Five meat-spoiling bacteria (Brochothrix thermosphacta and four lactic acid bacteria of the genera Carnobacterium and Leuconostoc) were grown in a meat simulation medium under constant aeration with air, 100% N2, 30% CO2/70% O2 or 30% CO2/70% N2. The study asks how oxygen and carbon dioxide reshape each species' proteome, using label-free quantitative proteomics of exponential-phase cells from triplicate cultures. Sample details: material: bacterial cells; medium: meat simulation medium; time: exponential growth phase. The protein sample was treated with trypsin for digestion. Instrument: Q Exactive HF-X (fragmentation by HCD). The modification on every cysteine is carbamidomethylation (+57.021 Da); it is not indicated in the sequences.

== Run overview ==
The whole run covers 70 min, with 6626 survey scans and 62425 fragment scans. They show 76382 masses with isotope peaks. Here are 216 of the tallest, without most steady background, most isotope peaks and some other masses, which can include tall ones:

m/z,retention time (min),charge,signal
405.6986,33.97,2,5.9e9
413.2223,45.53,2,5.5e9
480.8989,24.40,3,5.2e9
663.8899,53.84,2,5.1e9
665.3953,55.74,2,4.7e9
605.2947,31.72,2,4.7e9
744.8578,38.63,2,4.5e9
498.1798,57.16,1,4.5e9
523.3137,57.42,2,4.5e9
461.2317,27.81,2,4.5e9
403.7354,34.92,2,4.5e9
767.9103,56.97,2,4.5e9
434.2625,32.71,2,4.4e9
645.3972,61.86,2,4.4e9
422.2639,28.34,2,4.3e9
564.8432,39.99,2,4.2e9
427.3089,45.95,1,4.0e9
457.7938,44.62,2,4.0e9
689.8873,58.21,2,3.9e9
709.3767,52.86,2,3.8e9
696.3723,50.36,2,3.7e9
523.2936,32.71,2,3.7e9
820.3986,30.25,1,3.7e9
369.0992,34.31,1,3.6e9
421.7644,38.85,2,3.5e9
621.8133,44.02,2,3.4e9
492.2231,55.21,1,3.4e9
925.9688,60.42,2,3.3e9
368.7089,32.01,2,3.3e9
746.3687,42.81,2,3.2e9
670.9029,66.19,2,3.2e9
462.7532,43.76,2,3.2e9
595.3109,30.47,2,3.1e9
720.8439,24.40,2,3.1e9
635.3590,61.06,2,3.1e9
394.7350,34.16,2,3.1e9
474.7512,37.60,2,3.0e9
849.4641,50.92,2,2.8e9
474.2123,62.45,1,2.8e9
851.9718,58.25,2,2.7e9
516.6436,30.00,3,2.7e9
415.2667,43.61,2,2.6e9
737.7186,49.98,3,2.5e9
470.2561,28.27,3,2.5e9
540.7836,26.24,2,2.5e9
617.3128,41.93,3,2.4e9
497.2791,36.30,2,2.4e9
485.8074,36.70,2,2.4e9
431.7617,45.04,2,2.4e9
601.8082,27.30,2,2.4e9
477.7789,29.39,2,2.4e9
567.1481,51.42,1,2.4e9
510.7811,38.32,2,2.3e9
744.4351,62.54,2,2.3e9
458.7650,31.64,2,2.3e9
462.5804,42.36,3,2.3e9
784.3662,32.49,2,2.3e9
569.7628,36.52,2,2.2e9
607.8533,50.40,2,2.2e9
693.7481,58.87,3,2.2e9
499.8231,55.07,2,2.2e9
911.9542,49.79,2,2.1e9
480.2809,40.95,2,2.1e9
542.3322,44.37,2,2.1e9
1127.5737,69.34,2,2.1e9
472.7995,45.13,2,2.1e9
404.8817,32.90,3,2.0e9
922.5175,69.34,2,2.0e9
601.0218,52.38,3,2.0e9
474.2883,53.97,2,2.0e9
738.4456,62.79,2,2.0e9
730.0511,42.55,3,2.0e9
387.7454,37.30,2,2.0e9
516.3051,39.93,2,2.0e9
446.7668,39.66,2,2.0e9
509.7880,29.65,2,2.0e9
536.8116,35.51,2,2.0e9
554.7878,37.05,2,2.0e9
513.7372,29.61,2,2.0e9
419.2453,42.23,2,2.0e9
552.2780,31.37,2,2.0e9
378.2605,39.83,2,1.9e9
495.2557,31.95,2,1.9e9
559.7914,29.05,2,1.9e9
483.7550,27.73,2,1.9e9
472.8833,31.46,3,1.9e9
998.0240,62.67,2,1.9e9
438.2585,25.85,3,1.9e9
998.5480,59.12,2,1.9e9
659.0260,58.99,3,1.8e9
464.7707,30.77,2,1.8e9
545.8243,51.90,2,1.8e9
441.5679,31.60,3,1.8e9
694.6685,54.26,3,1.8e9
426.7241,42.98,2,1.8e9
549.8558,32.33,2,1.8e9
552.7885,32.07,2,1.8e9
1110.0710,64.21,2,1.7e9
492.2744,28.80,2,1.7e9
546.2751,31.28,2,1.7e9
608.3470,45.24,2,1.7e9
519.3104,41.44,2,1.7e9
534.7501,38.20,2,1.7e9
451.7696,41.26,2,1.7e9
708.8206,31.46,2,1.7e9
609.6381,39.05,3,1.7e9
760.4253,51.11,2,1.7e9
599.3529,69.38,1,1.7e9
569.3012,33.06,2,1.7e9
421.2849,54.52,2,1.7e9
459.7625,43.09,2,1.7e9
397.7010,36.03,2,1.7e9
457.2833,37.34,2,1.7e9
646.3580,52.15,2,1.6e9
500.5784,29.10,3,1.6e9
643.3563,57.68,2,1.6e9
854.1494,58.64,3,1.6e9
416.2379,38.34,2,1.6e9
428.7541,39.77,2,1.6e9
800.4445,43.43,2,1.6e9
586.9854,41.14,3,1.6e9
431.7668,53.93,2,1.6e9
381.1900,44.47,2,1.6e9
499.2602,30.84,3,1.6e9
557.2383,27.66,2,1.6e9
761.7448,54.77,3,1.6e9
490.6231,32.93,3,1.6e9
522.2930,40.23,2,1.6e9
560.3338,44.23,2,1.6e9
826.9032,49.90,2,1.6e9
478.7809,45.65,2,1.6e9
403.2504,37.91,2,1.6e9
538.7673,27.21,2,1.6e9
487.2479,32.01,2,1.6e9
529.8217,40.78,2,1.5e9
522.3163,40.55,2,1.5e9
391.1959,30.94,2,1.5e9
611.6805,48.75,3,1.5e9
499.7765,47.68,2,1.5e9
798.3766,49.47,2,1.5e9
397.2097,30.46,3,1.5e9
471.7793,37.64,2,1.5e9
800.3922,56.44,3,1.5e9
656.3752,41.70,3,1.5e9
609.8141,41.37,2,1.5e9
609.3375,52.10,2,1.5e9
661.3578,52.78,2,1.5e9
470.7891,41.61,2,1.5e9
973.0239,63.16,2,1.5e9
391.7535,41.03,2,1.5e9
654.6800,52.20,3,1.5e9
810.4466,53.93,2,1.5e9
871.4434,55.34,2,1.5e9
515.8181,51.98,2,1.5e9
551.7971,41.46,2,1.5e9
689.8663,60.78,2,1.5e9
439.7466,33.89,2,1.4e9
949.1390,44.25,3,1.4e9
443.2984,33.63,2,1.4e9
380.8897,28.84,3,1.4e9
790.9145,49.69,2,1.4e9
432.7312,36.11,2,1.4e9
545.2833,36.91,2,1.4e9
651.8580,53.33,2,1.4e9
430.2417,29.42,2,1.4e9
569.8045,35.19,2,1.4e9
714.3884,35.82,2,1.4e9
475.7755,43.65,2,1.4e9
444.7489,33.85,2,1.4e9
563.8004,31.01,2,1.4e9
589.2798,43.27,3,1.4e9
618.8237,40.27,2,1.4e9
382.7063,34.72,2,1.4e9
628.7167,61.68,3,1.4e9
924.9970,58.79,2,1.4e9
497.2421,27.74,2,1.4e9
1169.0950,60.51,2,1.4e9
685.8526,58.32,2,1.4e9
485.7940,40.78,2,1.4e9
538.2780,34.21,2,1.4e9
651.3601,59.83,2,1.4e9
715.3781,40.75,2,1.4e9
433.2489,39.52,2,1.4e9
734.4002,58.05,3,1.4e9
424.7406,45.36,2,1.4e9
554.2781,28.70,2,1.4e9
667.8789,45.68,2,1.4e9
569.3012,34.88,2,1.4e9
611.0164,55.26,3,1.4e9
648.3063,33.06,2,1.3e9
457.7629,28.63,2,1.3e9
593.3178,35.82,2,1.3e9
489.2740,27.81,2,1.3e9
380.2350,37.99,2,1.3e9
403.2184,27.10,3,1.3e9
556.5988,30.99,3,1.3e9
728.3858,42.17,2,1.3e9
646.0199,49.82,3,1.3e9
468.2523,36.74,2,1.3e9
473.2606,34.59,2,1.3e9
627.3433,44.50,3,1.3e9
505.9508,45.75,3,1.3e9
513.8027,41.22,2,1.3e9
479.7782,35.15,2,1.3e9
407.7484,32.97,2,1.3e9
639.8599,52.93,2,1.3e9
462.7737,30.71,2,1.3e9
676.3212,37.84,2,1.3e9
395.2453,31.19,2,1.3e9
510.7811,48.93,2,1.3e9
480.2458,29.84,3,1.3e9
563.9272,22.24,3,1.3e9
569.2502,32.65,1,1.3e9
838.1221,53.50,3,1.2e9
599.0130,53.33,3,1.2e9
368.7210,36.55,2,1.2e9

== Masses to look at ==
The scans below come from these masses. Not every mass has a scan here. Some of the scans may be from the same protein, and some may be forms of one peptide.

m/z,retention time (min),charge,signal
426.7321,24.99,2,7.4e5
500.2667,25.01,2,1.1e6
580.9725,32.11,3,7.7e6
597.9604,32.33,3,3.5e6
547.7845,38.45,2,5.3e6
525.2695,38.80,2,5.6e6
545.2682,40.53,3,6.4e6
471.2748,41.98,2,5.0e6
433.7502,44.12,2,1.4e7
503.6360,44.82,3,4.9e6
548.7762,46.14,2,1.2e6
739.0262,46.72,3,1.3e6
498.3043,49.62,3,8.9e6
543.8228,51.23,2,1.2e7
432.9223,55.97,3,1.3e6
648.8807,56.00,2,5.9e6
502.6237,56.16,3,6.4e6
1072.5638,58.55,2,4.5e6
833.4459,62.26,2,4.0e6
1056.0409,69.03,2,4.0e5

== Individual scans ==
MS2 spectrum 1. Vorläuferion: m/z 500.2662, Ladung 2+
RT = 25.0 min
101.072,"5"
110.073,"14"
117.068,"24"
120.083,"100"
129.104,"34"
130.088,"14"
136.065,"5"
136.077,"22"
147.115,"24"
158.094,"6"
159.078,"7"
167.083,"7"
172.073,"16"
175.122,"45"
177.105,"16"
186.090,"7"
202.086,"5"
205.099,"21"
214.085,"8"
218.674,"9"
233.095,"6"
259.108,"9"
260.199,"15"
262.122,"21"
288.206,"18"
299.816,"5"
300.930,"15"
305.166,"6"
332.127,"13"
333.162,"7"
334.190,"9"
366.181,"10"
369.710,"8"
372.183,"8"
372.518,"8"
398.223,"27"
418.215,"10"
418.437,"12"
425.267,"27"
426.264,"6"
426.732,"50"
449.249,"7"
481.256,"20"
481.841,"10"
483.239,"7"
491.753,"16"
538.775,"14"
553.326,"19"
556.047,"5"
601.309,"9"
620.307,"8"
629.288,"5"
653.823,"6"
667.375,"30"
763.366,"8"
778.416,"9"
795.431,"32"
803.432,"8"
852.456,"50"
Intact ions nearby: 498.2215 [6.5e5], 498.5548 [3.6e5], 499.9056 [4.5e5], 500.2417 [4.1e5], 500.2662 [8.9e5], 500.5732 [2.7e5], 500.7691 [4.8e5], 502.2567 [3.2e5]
Matched peaks: {"imm. Q": 101.072, "imm. H": 110.073, "imm. F": 120.083, "y1-NH3": 158.094, "y1": 175.122, "a2": 177.105, "int AN": 186.090, "b2": 205.099, "b3": 262.122, "y2": 288.206, "a4": 305.166, "b4": 333.162, "y5^2": 334.190, "y6^2": 369.710, "y7^2": 398.223, "y8-NH3^2": 418.215, "y3": 425.267, "y8^2": 426.732, "precursor-NH3^2": 491.753, "y4": 553.326, "y5": 667.375, "y7-NH3": 778.416, "y7": 795.431, "y8": 852.456}
Candidates:
- FGGANQHIR (almost certain, 99%)
From: GntR family transcriptional regulator (RAK27_00955, A0AAW9JL05)

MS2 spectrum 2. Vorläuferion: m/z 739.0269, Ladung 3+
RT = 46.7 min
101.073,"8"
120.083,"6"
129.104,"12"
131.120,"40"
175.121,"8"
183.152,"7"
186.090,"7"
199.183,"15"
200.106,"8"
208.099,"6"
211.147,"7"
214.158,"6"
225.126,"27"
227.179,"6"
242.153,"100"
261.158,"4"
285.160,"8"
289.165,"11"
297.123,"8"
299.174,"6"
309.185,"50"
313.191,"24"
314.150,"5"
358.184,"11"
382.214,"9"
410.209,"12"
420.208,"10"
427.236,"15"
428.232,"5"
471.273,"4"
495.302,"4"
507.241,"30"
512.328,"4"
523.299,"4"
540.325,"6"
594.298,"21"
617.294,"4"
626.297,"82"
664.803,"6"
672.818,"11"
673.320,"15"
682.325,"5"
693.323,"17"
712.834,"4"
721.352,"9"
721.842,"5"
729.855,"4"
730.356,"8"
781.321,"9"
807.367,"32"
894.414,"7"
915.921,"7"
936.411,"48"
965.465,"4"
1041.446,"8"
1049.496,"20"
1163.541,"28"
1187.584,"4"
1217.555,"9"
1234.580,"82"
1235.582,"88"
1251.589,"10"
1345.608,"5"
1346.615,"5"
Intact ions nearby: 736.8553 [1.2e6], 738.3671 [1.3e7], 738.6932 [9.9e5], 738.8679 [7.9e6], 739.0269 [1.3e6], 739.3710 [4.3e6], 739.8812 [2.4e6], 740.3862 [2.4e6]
Matched peaks: no ion series assigned
Candidates: unknown

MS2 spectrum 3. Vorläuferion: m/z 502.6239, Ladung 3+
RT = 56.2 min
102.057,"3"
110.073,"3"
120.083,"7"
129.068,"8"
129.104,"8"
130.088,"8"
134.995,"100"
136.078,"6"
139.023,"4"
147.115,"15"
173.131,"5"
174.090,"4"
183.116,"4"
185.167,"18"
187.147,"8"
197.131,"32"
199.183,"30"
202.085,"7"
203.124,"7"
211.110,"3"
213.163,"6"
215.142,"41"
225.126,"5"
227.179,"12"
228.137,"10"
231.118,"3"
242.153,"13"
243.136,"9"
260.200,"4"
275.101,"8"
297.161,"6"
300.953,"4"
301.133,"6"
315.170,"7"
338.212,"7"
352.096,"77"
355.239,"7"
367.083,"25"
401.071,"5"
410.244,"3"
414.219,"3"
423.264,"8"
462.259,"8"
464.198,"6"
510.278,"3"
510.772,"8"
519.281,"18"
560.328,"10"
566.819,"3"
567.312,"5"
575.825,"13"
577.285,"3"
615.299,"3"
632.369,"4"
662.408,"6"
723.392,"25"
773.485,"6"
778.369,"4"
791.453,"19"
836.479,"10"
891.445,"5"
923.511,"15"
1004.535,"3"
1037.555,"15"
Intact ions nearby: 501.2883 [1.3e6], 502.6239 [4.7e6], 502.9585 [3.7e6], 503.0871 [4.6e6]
Matched peaks: {"a1": 102.057, "imm. H": 110.073, "y1-H2O": 129.104, "y1-NH3": 130.088, "imm. Y": 136.078, "y1": 147.115, "a2": 215.142, "b2-H2O": 225.126, "b2": 243.136, "y2": 260.200, "int LNS-H2O": 297.161, "int LNS": 315.170, "b3-H2O": 338.212, "int IYH": 414.219, "y3": 423.264, "y7^2": 462.259, "int YHY": 464.198, "y8-H2O^2": 510.278, "y8-NH3^2": 510.772, "y8^2": 519.281, "y4": 560.328, "y9-H2O^2": 566.819, "y9-NH3^2": 567.312, "y9^2": 575.825, "int IYHY": 577.285, "y10^2": 632.369, "y5": 723.392, "y6": 836.479, "y7": 923.511, "y8": 1037.555}
Candidates:
- EILLNSIYHYIK (almost certain, 99%)
From: GntR family transcriptional regulator (RAK27_00955, A0AAW9JL05)

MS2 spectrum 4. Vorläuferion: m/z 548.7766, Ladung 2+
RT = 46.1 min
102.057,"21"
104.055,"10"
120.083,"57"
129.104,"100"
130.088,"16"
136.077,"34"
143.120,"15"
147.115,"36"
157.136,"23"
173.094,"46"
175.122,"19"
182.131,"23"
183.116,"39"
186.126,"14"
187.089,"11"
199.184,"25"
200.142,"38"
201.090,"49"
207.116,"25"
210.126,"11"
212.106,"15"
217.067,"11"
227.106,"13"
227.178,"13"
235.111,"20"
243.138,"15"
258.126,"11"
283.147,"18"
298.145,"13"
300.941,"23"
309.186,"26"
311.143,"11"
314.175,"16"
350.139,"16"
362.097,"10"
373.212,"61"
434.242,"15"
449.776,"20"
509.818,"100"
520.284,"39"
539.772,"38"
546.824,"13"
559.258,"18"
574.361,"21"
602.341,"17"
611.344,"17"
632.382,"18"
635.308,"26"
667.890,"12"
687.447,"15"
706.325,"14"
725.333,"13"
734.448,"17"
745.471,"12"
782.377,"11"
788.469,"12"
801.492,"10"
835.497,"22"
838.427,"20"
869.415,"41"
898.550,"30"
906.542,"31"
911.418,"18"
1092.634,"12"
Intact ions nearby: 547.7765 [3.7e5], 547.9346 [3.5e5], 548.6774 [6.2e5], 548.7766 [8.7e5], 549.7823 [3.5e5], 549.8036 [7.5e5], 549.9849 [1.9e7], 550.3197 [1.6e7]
Matched peaks: {"imm. E": 102.057, "imm. F": 120.083, "y1-H2O": 129.104, "y1-NH3": 130.088, "y1": 147.115, "a2": 200.142, "b2-H2O": 210.126, "b3-NH3": 298.145, "int SFD": 350.139, "y3": 373.212, "y4": 520.284, "precursor-H2O^2": 539.772, "b5-H2O": 559.258, "y5": 635.308, "b6-H2O": 706.325, "y6": 782.377, "y7": 869.415}
Candidates:
- QVSFDFPEK (almost certain, 99%)
From: HD domain-containing protein (RAK27_09530, A0AAW9K3Y3)

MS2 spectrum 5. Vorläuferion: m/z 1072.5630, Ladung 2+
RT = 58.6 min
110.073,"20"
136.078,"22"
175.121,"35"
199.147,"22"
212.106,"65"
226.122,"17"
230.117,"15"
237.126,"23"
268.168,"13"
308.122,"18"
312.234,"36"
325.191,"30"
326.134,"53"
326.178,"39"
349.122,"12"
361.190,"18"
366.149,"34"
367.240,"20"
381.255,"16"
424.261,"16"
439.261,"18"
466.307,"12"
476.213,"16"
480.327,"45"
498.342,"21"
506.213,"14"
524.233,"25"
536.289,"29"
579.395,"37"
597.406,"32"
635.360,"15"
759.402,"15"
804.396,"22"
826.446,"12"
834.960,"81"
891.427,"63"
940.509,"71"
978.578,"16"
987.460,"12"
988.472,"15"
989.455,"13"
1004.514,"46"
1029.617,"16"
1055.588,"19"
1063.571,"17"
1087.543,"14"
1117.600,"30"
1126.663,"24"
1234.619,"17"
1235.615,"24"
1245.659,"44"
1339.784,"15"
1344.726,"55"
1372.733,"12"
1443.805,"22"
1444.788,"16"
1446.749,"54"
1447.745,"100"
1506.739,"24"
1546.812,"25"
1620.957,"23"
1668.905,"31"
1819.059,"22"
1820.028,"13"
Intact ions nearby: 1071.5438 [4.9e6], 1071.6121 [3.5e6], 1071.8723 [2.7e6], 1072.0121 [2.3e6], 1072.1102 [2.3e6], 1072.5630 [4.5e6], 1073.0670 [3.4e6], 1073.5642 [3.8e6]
Matched peaks: {"imm. Y": 136.078, "y1": 175.121, "a2": 237.126, "int PQV": 325.191, "y3": 361.190, "int PQVV": 424.261, "int PNPQV": 536.289, "int PNPQVV": 635.360, "y7": 804.396, "y15-NH3^2": 826.446, "y15^2": 834.960, "y8": 891.427, "y17^2": 940.509, "y9": 1004.514, "precursor-H2O^2": 1063.571, "y10": 1117.600, "y11": 1245.659, "y12": 1344.726, "y13": 1443.805, "b15": 1668.905}
Candidates:
- TYPNPQVVQLISSQIDADR (almost certain, 99%)
From: HD domain-containing protein (RAK27_09530, A0AAW9K3Y3)

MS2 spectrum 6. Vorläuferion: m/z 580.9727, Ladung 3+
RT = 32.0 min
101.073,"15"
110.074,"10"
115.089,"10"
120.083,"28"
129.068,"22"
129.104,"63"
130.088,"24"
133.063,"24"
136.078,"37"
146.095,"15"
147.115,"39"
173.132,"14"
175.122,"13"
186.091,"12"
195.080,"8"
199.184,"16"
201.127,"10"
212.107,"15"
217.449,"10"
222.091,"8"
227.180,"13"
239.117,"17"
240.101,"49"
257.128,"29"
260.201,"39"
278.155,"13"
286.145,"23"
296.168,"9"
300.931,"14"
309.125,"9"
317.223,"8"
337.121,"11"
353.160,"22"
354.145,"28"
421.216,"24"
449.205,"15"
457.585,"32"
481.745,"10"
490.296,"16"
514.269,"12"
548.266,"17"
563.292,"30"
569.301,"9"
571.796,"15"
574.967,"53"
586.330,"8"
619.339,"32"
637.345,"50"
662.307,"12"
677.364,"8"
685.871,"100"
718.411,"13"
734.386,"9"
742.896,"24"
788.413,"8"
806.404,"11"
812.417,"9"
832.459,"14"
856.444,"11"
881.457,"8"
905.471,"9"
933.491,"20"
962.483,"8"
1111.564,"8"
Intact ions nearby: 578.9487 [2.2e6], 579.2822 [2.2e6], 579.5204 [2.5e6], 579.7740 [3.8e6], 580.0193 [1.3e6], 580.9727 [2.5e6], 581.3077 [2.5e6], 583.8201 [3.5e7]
Matched peaks: {"a1": 101.073, "y1-H2O": 129.104, "y1-NH3": 130.088, "y1": 147.115, "int NP": 212.107, "b2-H2O": 239.117, "b2-NH3": 240.101, "b2": 257.128, "y2": 260.201, "b3-H2O": 353.160, "b3-NH3": 354.145, "y12^3": 457.585, "y4": 490.296, "precursor-H2O^3": 574.967, "y5": 619.339, "y11^2": 637.345, "y12-NH3^2": 677.364, "y12^2": 685.871, "y6": 718.411, "y13-NH3^2": 734.386, "y13^2": 742.896, "y7": 832.459}
Candidates:
- QQNPPDKTNVETELK (almost certain, 99%)
From: GH25 family lysozyme (RAK27_08350, A0AAW9K5Y8)

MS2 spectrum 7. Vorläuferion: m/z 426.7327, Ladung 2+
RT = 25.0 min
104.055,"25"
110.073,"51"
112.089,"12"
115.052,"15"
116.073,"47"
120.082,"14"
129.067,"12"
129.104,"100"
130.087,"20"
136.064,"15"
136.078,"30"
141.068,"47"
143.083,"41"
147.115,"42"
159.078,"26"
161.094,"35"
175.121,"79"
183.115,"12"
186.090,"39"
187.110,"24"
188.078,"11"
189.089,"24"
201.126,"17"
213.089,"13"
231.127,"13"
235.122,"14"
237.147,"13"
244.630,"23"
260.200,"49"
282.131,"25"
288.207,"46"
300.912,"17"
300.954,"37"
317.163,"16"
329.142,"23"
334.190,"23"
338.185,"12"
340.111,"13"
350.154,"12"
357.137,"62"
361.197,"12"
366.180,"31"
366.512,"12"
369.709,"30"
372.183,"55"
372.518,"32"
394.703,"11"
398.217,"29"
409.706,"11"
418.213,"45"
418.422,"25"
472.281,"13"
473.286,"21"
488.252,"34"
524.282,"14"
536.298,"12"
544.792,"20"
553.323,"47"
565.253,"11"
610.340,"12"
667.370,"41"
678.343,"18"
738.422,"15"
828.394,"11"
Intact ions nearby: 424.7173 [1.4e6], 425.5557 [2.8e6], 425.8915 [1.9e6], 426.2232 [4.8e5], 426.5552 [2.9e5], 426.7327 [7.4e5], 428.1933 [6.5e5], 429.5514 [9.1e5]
Compared with scan 1, this peptide measures about 147.07 Da lighter. The two peak together, so the shorter may have broken off the longer in the ion source. The peaks in common include scan 1's y1, y2, y4, y5, y5^2, y6^2 and y7^2. Shifted by that mass: that scan's b3 to 115.052 (b2 here), b4 to 186.090 (b3 here).
Matched peaks: {"imm. H": 110.073, "imm. R-NH3": 112.089, "b2": 115.052, "y1": 175.121, "b3": 186.090, "y2": 288.207, "y5^2": 334.190, "y6-NH3^2": 361.197, "y6^2": 369.709, "y7^2": 398.217, "precursor-NH3^2": 418.213, "y4-NH3": 536.298, "y4": 553.323, "b6": 565.253, "y5": 667.370, "b7": 678.343, "y6": 738.422}
Candidates:
- GGANQHIR (almost certain, 99%)
From: GntR family transcriptional regulator (RAK27_00955, A0AAW9JL05)

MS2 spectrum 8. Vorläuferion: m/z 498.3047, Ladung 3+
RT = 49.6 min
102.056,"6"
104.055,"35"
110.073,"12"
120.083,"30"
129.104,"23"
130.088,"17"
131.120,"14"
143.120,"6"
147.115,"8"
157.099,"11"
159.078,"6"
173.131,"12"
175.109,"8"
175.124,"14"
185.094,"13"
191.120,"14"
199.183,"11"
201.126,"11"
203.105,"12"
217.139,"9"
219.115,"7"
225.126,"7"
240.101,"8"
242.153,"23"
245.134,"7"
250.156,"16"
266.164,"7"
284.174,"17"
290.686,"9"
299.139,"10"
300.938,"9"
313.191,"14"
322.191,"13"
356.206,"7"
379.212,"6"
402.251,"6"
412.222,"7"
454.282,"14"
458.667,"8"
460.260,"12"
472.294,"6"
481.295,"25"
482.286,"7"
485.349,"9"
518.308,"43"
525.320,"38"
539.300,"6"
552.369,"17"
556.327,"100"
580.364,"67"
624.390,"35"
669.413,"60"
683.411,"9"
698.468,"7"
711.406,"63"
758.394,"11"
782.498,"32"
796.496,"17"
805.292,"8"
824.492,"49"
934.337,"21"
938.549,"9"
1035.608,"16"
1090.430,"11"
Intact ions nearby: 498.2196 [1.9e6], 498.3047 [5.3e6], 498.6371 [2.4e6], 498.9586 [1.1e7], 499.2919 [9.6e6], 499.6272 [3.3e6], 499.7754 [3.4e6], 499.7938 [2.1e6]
Matched peaks: {"imm. M": 104.055, "b3-H2O^2": 175.124, "int ML-CO": 217.139, "int ML": 245.134, "y4^2": 250.156, "b5^2": 290.686, "b6^2": 356.206, "y3": 402.251, "b4": 481.295, "y5-NH3": 539.300, "a5": 552.369, "y5": 556.327, "b5": 580.364, "y6": 669.413, "a6": 683.411, "b6": 711.406, "y7": 782.498, "a7": 796.496, "b7": 824.492}
Candidates:
- RPINVMLLGPQVR (almost certain, 99%)
From: PTS sugar transporter subunit IIB (RAK27_08305, A0AAW9K4N9)
Looks chimeric with: IQAFPSNIVAGIHK, charge 3, m/z 498.96; its peaks: y1 147.115, b2 242.153, y2 284.174, b3 313.191, y4 454.282, b4 460.260, y5 525.320, y6 624.390, b7 758.394, y9 938.549, y10 1035.608

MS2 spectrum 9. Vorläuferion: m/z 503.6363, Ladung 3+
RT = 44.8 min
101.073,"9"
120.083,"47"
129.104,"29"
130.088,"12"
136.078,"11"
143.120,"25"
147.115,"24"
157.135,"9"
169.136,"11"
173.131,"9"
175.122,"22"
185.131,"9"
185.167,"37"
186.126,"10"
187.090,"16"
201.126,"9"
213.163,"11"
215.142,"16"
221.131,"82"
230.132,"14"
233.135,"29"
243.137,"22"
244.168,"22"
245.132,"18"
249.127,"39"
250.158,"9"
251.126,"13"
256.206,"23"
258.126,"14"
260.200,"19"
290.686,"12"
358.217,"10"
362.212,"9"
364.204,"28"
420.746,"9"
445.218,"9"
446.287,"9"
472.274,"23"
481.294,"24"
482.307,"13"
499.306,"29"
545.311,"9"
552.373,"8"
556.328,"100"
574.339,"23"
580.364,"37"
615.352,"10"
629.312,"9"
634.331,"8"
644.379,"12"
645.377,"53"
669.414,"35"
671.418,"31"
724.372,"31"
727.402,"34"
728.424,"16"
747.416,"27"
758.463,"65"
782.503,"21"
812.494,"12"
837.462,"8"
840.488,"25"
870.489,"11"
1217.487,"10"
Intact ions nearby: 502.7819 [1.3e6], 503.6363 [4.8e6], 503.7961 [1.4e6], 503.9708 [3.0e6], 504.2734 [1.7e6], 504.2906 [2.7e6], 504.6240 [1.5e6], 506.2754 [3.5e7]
Against scan 8, the neutral mass is about 15.99 Da heavier. Recurring here: scan 8's b4, b5, b5^2, y4^2, y5, y6 and y7. Shifted by that mass, divided by the ion's charge: scan 8's b6 to 727.402, b6^2 to 364.204, b7 to 840.488.
Matched peaks: {"imm. Q": 101.073, "y1": 175.122, "y4^2": 250.158, "b5^2": 290.686, "b6^2": 364.204, "b7^2": 420.746, "b4": 481.294, "y4": 499.306, "a5": 552.373, "y5": 556.328, "b5": 580.364, "y6": 669.414, "b6": 727.402, "y7": 782.503, "a7": 812.494, "b7": 840.488}
Candidates:
- RPINVM[Oxidation]LLGPQVR (almost certain, 99%)
From: PTS sugar transporter subunit IIB (RAK27_08305, A0AAW9K4N9)
Looks chimeric with: TFLAQSLAR, charge 2, m/z 503.79; its peaks: b2 249.127, b3 362.212, y5 574.339, y6 645.377, y7 758.463

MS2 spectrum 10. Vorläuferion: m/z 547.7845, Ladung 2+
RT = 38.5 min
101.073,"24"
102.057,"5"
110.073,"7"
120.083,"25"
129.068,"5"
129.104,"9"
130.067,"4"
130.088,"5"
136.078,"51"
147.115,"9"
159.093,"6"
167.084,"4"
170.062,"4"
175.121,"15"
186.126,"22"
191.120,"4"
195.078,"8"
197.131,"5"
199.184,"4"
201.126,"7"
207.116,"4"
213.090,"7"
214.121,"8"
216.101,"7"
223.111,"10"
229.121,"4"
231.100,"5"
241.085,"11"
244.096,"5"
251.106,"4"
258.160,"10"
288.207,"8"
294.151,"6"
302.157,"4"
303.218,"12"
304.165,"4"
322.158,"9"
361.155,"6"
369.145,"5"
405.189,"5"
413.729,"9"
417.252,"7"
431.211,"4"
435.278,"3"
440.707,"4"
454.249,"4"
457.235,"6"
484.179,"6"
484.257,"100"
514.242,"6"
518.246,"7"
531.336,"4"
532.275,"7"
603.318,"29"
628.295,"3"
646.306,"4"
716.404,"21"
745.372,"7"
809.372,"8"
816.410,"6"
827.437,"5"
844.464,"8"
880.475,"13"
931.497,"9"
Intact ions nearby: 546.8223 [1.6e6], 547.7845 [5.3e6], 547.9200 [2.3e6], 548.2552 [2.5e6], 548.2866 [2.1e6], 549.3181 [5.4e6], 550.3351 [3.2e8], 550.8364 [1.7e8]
Matched peaks: {"imm. Q": 101.073, "imm. E": 102.057, "imm. Y": 136.078, "y1": 175.121, "a2": 223.111, "b2": 251.106, "y2": 288.207, "b3-H2O": 361.155, "y7-H2O^2": 413.729, "y3": 417.252, "y4": 532.275, "y5": 603.318, "y6": 716.404, "y7-NH3": 827.437, "y7": 844.464, "y8": 931.497}
Candidates:
- YSQIADEIR (almost certain, 99%)
From: GntR family transcriptional regulator (RAK27_00955, A0AAW9JL05)
Looks chimeric with: EEQDLFAYQSHM[Oxidation]K, charge 3, m/z 547.92; its peaks: y1 147.115, y2 294.151, y3 431.211, y4 518.246, y5 646.306, y6 809.372

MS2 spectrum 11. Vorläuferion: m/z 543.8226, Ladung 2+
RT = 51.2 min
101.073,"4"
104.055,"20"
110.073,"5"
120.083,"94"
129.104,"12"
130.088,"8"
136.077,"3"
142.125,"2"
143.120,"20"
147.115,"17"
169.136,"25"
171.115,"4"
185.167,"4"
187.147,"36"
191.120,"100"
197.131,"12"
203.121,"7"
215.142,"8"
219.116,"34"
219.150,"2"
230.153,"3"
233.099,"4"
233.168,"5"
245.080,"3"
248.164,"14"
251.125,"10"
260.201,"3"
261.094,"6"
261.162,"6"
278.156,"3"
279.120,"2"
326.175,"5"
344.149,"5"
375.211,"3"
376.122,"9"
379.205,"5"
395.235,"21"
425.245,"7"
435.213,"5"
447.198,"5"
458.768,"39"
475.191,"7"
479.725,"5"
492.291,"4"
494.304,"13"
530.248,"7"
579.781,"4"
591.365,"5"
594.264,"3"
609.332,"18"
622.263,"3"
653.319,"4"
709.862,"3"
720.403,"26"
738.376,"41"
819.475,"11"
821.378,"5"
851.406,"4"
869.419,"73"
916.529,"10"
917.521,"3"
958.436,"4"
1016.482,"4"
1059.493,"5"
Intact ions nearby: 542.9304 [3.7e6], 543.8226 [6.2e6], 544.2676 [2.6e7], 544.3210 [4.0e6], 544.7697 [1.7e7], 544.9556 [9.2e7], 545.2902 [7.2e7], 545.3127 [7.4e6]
Matched peaks: {"imm. M": 104.055, "y1-H2O": 129.104, "y1-NH3": 130.088, "a2": 143.120, "y1": 147.115, "b2": 171.115, "y2": 278.156, "int PVE": 326.175, "y3": 379.205, "int PVEV": 425.245, "y8^2": 458.768, "y4": 492.291, "y5": 591.365, "y6": 720.403, "y7": 819.475, "y8": 916.529}
Candidates:
- GIPVEVITMK (almost certain, 99%)
From: PTS sugar transporter subunit IIB (RAK27_08305, A0AAW9K4N9)

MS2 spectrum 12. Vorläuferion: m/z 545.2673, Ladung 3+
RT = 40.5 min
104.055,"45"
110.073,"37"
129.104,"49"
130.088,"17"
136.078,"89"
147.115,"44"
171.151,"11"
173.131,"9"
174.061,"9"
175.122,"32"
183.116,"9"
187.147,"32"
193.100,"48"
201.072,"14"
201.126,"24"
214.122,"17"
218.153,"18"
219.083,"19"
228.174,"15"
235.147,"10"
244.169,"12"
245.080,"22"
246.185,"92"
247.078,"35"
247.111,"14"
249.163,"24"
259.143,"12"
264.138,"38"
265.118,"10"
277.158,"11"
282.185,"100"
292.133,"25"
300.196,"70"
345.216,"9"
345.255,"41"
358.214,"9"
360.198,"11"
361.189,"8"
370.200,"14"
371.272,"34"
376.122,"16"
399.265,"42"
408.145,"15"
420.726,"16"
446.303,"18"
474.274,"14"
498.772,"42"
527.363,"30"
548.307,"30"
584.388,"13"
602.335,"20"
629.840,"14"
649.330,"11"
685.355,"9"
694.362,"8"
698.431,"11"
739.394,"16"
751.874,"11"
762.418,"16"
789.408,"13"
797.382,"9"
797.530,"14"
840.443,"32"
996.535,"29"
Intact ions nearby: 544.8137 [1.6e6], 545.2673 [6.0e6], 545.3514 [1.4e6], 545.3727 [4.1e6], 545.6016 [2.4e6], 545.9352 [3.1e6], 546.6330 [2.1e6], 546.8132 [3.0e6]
Matched peaks: {"imm. M": 104.055, "imm. H": 110.073, "imm. Y": 136.078, "y1": 175.122, "a2": 219.083, "b2": 247.078, "y3": 361.189, "y6^2": 370.200, "b3": 376.122, "int DEY": 408.145, "y7^2": 420.726, "y4": 474.274, "y9^2": 498.772, "y10^2": 548.307, "y5": 602.335, "y11^2": 629.840, "y12-H2O^2": 685.355, "y12^2": 694.362, "y6": 739.394, "y13^2": 751.874, "y7": 840.443, "y9": 996.535}
Candidates:
- MDEYVGVTHQLADR (almost certain, 99%)
From: GntR family transcriptional regulator (RAK27_00955, A0AAW9JL05)

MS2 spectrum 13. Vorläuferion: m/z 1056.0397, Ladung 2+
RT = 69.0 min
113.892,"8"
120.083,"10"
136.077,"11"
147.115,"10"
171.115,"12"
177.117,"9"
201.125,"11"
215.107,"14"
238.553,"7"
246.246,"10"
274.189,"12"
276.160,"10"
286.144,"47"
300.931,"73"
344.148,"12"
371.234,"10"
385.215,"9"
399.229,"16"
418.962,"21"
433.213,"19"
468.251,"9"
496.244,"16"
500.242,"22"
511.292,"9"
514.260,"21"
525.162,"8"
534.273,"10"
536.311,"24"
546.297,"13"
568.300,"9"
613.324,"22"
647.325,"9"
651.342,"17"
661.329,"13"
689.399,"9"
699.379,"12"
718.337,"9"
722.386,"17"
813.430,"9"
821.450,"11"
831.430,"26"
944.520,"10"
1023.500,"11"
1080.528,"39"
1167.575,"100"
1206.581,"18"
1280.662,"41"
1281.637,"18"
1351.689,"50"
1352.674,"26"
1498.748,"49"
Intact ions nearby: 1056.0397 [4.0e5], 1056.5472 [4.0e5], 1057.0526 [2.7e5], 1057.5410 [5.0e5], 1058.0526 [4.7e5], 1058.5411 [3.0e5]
Matched peaks: {"imm. F": 120.083, "y1": 147.115, "b2": 171.115, "int IS": 201.125, "int DV": 215.107, "y2": 276.160, "b3": 286.144, "int DID": 344.148, "y3-H2O": 371.234, "b4": 399.229, "int DVFA": 433.213, "b5-H2O": 496.244, "b5": 514.260, "y4": 536.311, "b6": 613.324, "y5": 651.342, "y6": 722.386, "b8-H2O": 813.430, "y7": 821.450, "b8": 831.430, "b9": 944.520, "y9": 1023.500, "y10": 1080.528, "y11": 1167.575, "y12": 1280.662, "y13": 1351.689, "y14": 1498.748}
Candidates:
- GLDIDVFAISGSDVADFLEK (highly likely, 90%)
From: PTS sugar transporter subunit IIB (RAK27_08305, A0AAW9K4N9)

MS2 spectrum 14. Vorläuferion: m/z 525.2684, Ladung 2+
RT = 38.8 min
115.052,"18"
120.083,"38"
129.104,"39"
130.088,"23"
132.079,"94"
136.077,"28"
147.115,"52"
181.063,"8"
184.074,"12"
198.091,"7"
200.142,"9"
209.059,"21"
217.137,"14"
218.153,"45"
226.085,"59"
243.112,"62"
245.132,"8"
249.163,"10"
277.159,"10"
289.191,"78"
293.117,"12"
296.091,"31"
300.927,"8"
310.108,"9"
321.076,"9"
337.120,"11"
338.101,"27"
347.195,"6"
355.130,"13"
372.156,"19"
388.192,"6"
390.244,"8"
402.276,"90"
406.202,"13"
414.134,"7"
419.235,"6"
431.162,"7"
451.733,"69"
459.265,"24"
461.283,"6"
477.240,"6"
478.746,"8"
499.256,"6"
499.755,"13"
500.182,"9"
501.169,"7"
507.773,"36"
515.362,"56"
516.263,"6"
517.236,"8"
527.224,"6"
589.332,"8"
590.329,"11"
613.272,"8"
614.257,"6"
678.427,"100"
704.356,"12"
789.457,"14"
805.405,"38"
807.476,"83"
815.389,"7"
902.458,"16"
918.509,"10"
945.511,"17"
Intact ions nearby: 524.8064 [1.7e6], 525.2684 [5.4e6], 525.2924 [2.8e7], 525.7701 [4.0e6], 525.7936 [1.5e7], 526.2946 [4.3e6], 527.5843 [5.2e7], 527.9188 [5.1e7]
Matched peaks: {"imm. F": 120.083, "y1-H2O": 129.104, "y1-NH3": 130.088, "y1": 147.115, "a2": 217.137, "b2": 245.132, "y3": 347.195, "y8^2": 451.733, "precursor-H2O^2": 516.263, "y5": 589.332, "y6": 704.356, "y7": 805.405, "y8": 902.458}
Candidates:
- FPTDIEAEK (highly likely, 95%)
From: GntR family transcriptional regulator (RAK27_00955, A0AAW9JL05)

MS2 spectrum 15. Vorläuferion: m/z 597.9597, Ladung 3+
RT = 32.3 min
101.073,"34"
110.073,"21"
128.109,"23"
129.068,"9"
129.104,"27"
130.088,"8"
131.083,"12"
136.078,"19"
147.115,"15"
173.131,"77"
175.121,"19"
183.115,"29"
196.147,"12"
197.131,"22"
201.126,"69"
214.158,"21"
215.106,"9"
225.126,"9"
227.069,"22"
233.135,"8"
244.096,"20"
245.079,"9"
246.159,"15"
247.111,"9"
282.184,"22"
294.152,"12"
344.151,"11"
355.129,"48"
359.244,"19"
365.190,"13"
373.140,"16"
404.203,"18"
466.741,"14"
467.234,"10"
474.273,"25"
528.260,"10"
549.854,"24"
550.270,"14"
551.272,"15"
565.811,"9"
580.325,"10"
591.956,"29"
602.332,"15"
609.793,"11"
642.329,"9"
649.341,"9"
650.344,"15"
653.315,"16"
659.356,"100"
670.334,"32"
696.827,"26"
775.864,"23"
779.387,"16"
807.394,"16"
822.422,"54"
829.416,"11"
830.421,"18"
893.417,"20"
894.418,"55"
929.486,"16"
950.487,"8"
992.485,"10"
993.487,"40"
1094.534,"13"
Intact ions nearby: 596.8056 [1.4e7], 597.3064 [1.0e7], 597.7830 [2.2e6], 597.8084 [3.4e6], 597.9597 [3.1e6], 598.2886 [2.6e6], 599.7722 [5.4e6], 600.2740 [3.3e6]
Matched peaks: {"a1": 101.073, "imm. H": 110.073, "imm. Y": 136.078, "y1": 175.121, "a2": 214.158, "b2-NH3": 225.126, "y7^2": 404.203, "y9^2": 528.260, "precursor-H2O^3": 591.956, "y10^2": 609.793, "y11^2": 653.315, "y6": 670.334, "y12^2": 696.827, "y14^2": 775.864, "y7": 807.394}
Candidates:
- QLGTSSYTFHGAEHTR (almost certain, 99%)
From: HD domain-containing protein (RAK27_09530, A0AAW9K3Y3)
Looks chimeric with: EDQYGQDLAR, charge 2, m/z 597.78; its peaks: b2 245.079, y2 246.159, y3 359.244, b3 373.140, y4 474.273, y5 602.332, y6 659.356, y7 822.422, y8 950.487

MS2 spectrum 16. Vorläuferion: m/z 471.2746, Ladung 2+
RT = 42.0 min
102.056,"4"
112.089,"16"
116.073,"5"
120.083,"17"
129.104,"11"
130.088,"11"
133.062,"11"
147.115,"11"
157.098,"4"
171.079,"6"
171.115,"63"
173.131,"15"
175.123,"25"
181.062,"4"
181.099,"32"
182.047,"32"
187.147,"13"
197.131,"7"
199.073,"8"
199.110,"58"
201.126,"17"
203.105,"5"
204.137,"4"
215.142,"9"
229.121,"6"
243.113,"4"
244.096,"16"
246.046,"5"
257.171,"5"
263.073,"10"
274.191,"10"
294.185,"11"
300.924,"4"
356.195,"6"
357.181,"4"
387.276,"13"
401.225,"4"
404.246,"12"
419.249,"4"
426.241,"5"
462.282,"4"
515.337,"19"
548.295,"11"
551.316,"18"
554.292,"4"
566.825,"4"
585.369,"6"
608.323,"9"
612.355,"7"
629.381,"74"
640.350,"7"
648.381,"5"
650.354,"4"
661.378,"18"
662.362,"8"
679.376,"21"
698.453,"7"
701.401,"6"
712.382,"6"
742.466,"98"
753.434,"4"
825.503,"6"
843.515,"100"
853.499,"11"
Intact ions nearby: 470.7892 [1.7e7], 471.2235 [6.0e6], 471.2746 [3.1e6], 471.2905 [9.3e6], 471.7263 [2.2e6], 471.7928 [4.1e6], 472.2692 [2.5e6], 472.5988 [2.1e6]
Matched peaks: no ion series assigned
Candidates: unknown

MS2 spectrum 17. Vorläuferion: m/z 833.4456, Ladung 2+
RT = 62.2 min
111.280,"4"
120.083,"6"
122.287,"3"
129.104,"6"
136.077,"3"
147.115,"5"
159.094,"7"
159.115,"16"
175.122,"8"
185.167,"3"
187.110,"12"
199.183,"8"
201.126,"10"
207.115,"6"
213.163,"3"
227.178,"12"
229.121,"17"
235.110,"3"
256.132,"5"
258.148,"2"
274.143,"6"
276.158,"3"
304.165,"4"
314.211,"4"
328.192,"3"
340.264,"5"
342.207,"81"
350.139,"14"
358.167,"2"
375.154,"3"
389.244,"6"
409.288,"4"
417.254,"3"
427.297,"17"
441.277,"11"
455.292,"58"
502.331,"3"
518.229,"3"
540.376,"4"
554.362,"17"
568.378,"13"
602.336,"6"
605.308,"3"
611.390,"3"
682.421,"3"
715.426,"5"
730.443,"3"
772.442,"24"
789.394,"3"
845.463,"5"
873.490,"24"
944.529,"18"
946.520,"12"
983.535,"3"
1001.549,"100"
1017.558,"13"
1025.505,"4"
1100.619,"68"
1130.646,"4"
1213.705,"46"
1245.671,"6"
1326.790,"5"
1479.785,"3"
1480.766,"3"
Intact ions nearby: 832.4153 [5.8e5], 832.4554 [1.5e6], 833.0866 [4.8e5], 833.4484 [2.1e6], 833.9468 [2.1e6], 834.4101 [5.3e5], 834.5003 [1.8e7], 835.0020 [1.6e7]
Matched peaks: {"imm. F": 120.083, "y1-H2O": 129.104, "y1": 147.115, "a2": 159.115, "b2": 187.110, "b3-H2O": 256.132, "y2-H2O": 258.148, "b3": 274.143, "y2": 276.158, "y3": 389.244, "y4": 502.331, "b5-H2O": 518.229, "y6": 730.443, "y7": 845.463, "y8": 946.520, "y9": 1017.558, "y10": 1130.646, "y11": 1245.671, "y13": 1479.785}
Candidates:
- SVSFDLATDLDIIEK (highly likely, 90%)
From: HD domain-containing protein (RAK27_09530, A0AAW9K3Y3)

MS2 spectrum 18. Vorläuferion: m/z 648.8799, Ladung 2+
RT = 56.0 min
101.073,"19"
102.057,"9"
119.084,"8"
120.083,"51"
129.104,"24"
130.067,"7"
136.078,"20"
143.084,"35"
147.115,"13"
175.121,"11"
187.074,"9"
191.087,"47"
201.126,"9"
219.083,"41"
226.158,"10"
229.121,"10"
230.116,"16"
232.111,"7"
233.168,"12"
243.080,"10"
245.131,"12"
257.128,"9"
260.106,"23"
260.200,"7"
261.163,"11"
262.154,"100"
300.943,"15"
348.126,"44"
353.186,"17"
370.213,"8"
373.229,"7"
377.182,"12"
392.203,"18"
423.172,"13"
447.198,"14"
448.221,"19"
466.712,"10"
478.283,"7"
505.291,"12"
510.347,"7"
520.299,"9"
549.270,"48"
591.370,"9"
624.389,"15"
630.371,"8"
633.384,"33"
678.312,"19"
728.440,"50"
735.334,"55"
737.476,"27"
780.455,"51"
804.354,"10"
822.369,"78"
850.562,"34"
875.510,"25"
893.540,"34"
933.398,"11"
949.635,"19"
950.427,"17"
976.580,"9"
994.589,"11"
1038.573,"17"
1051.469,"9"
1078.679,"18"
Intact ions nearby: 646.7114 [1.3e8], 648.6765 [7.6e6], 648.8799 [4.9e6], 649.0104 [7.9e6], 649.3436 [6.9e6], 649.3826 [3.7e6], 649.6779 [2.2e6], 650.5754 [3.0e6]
Matched peaks: {"imm. E": 102.057, "y1-H2O": 129.104, "y1": 147.115, "a2": 191.087, "b2": 219.083, "y2": 260.200, "b3": 348.126, "b4": 447.198, "int ILNH": 478.283, "y4": 510.347, "y5": 624.389, "y6": 737.476, "y7": 850.562, "y8": 949.635, "y9": 1078.679}
Candidates:
- SMEVILNHLLK (almost certain, 99%)
From: HD domain-containing protein (RAK27_09530, A0AAW9K3Y3)
Looks chimeric with: KPFFIFLTQSGETADSR, charge 3, m/z 648.67; its peaks: y1 175.121, b2 226.158, y2 262.154, b3 373.229, y3 377.182, y4 448.221, b4 520.299, y5 549.270, b5 633.384, y6 678.312, y7 735.334, b6 780.455, y8 822.369, b7 893.540, y9 950.427, b8 994.589

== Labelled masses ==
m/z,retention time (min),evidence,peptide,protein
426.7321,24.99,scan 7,GGANQHIR,GntR family transcriptional regulator (A0AAW9JL05)
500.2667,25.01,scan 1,FGGANQHIR,GntR family transcriptional regulator (A0AAW9JL05)
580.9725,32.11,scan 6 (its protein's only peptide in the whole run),QQNPPDKTNVETELK,GH25 family lysozyme (A0AAW9K5Y8) (rests on one peptide)
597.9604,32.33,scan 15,QLGTSSYTFHGAEHTR,HD domain-containing protein (A0AAW9K3Y3)
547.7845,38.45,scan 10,YSQIADEIR,GntR family transcriptional regulator (A0AAW9JL05)
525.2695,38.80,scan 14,FPTDIEAEK,GntR family transcriptional regulator (A0AAW9JL05)
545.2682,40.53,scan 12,MDEYVGVTHQLADR,GntR family transcriptional regulator (A0AAW9JL05)
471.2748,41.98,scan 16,unknown,-
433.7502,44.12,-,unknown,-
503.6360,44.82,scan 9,RPINVM[Oxidation]LLGPQVR,PTS sugar transporter subunit IIB (A0AAW9K4N9)
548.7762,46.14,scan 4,QVSFDFPEK,HD domain-containing protein (A0AAW9K3Y3)
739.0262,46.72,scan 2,unknown,-
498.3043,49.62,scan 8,RPINVMLLGPQVR,PTS sugar transporter subunit IIB (A0AAW9K4N9)
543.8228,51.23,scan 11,GIPVEVITMK,PTS sugar transporter subunit IIB (A0AAW9K4N9)
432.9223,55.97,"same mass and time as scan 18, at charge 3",SMEVILNHLLK,HD domain-containing protein (A0AAW9K3Y3)
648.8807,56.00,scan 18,SMEVILNHLLK,HD domain-containing protein (A0AAW9K3Y3)
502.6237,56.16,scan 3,EILLNSIYHYIK,GntR family transcriptional regulator (A0AAW9JL05)
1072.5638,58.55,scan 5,TYPNPQVVQLISSQIDADR,HD domain-containing protein (A0AAW9K3Y3)
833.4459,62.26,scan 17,SVSFDLATDLDIIEK,HD domain-containing protein (A0AAW9K3Y3)
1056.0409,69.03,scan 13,GLDIDVFAISGSDVADFLEK,PTS sugar transporter subunit IIB (A0AAW9K4N9)

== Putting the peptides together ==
- Scans 1, 3, 7, 10, 12 and 14: 6 peptides of GntR family transcriptional regulator (RAK27_00955, A0AAW9JL05). These scans cover residues 4-12, 80-93, 107-115, 156-167 and 174-182 of its 239 residues.
- Scans 4, 5, 15, 17 and 18: 5 peptides of HD domain-containing protein (RAK27_09530, A0AAW9K3Y3). These scans cover residues 49-64, 151-159, 167-185, 251-261 and 332-346 of its 461 residues.
- Scans 8, 9, 11 and 13: 3 peptides of PTS sugar transporter subunit IIB (RAK27_08305, A0AAW9K4N9). These scans cover residues 31-63 and 77-86 of its 108 residues.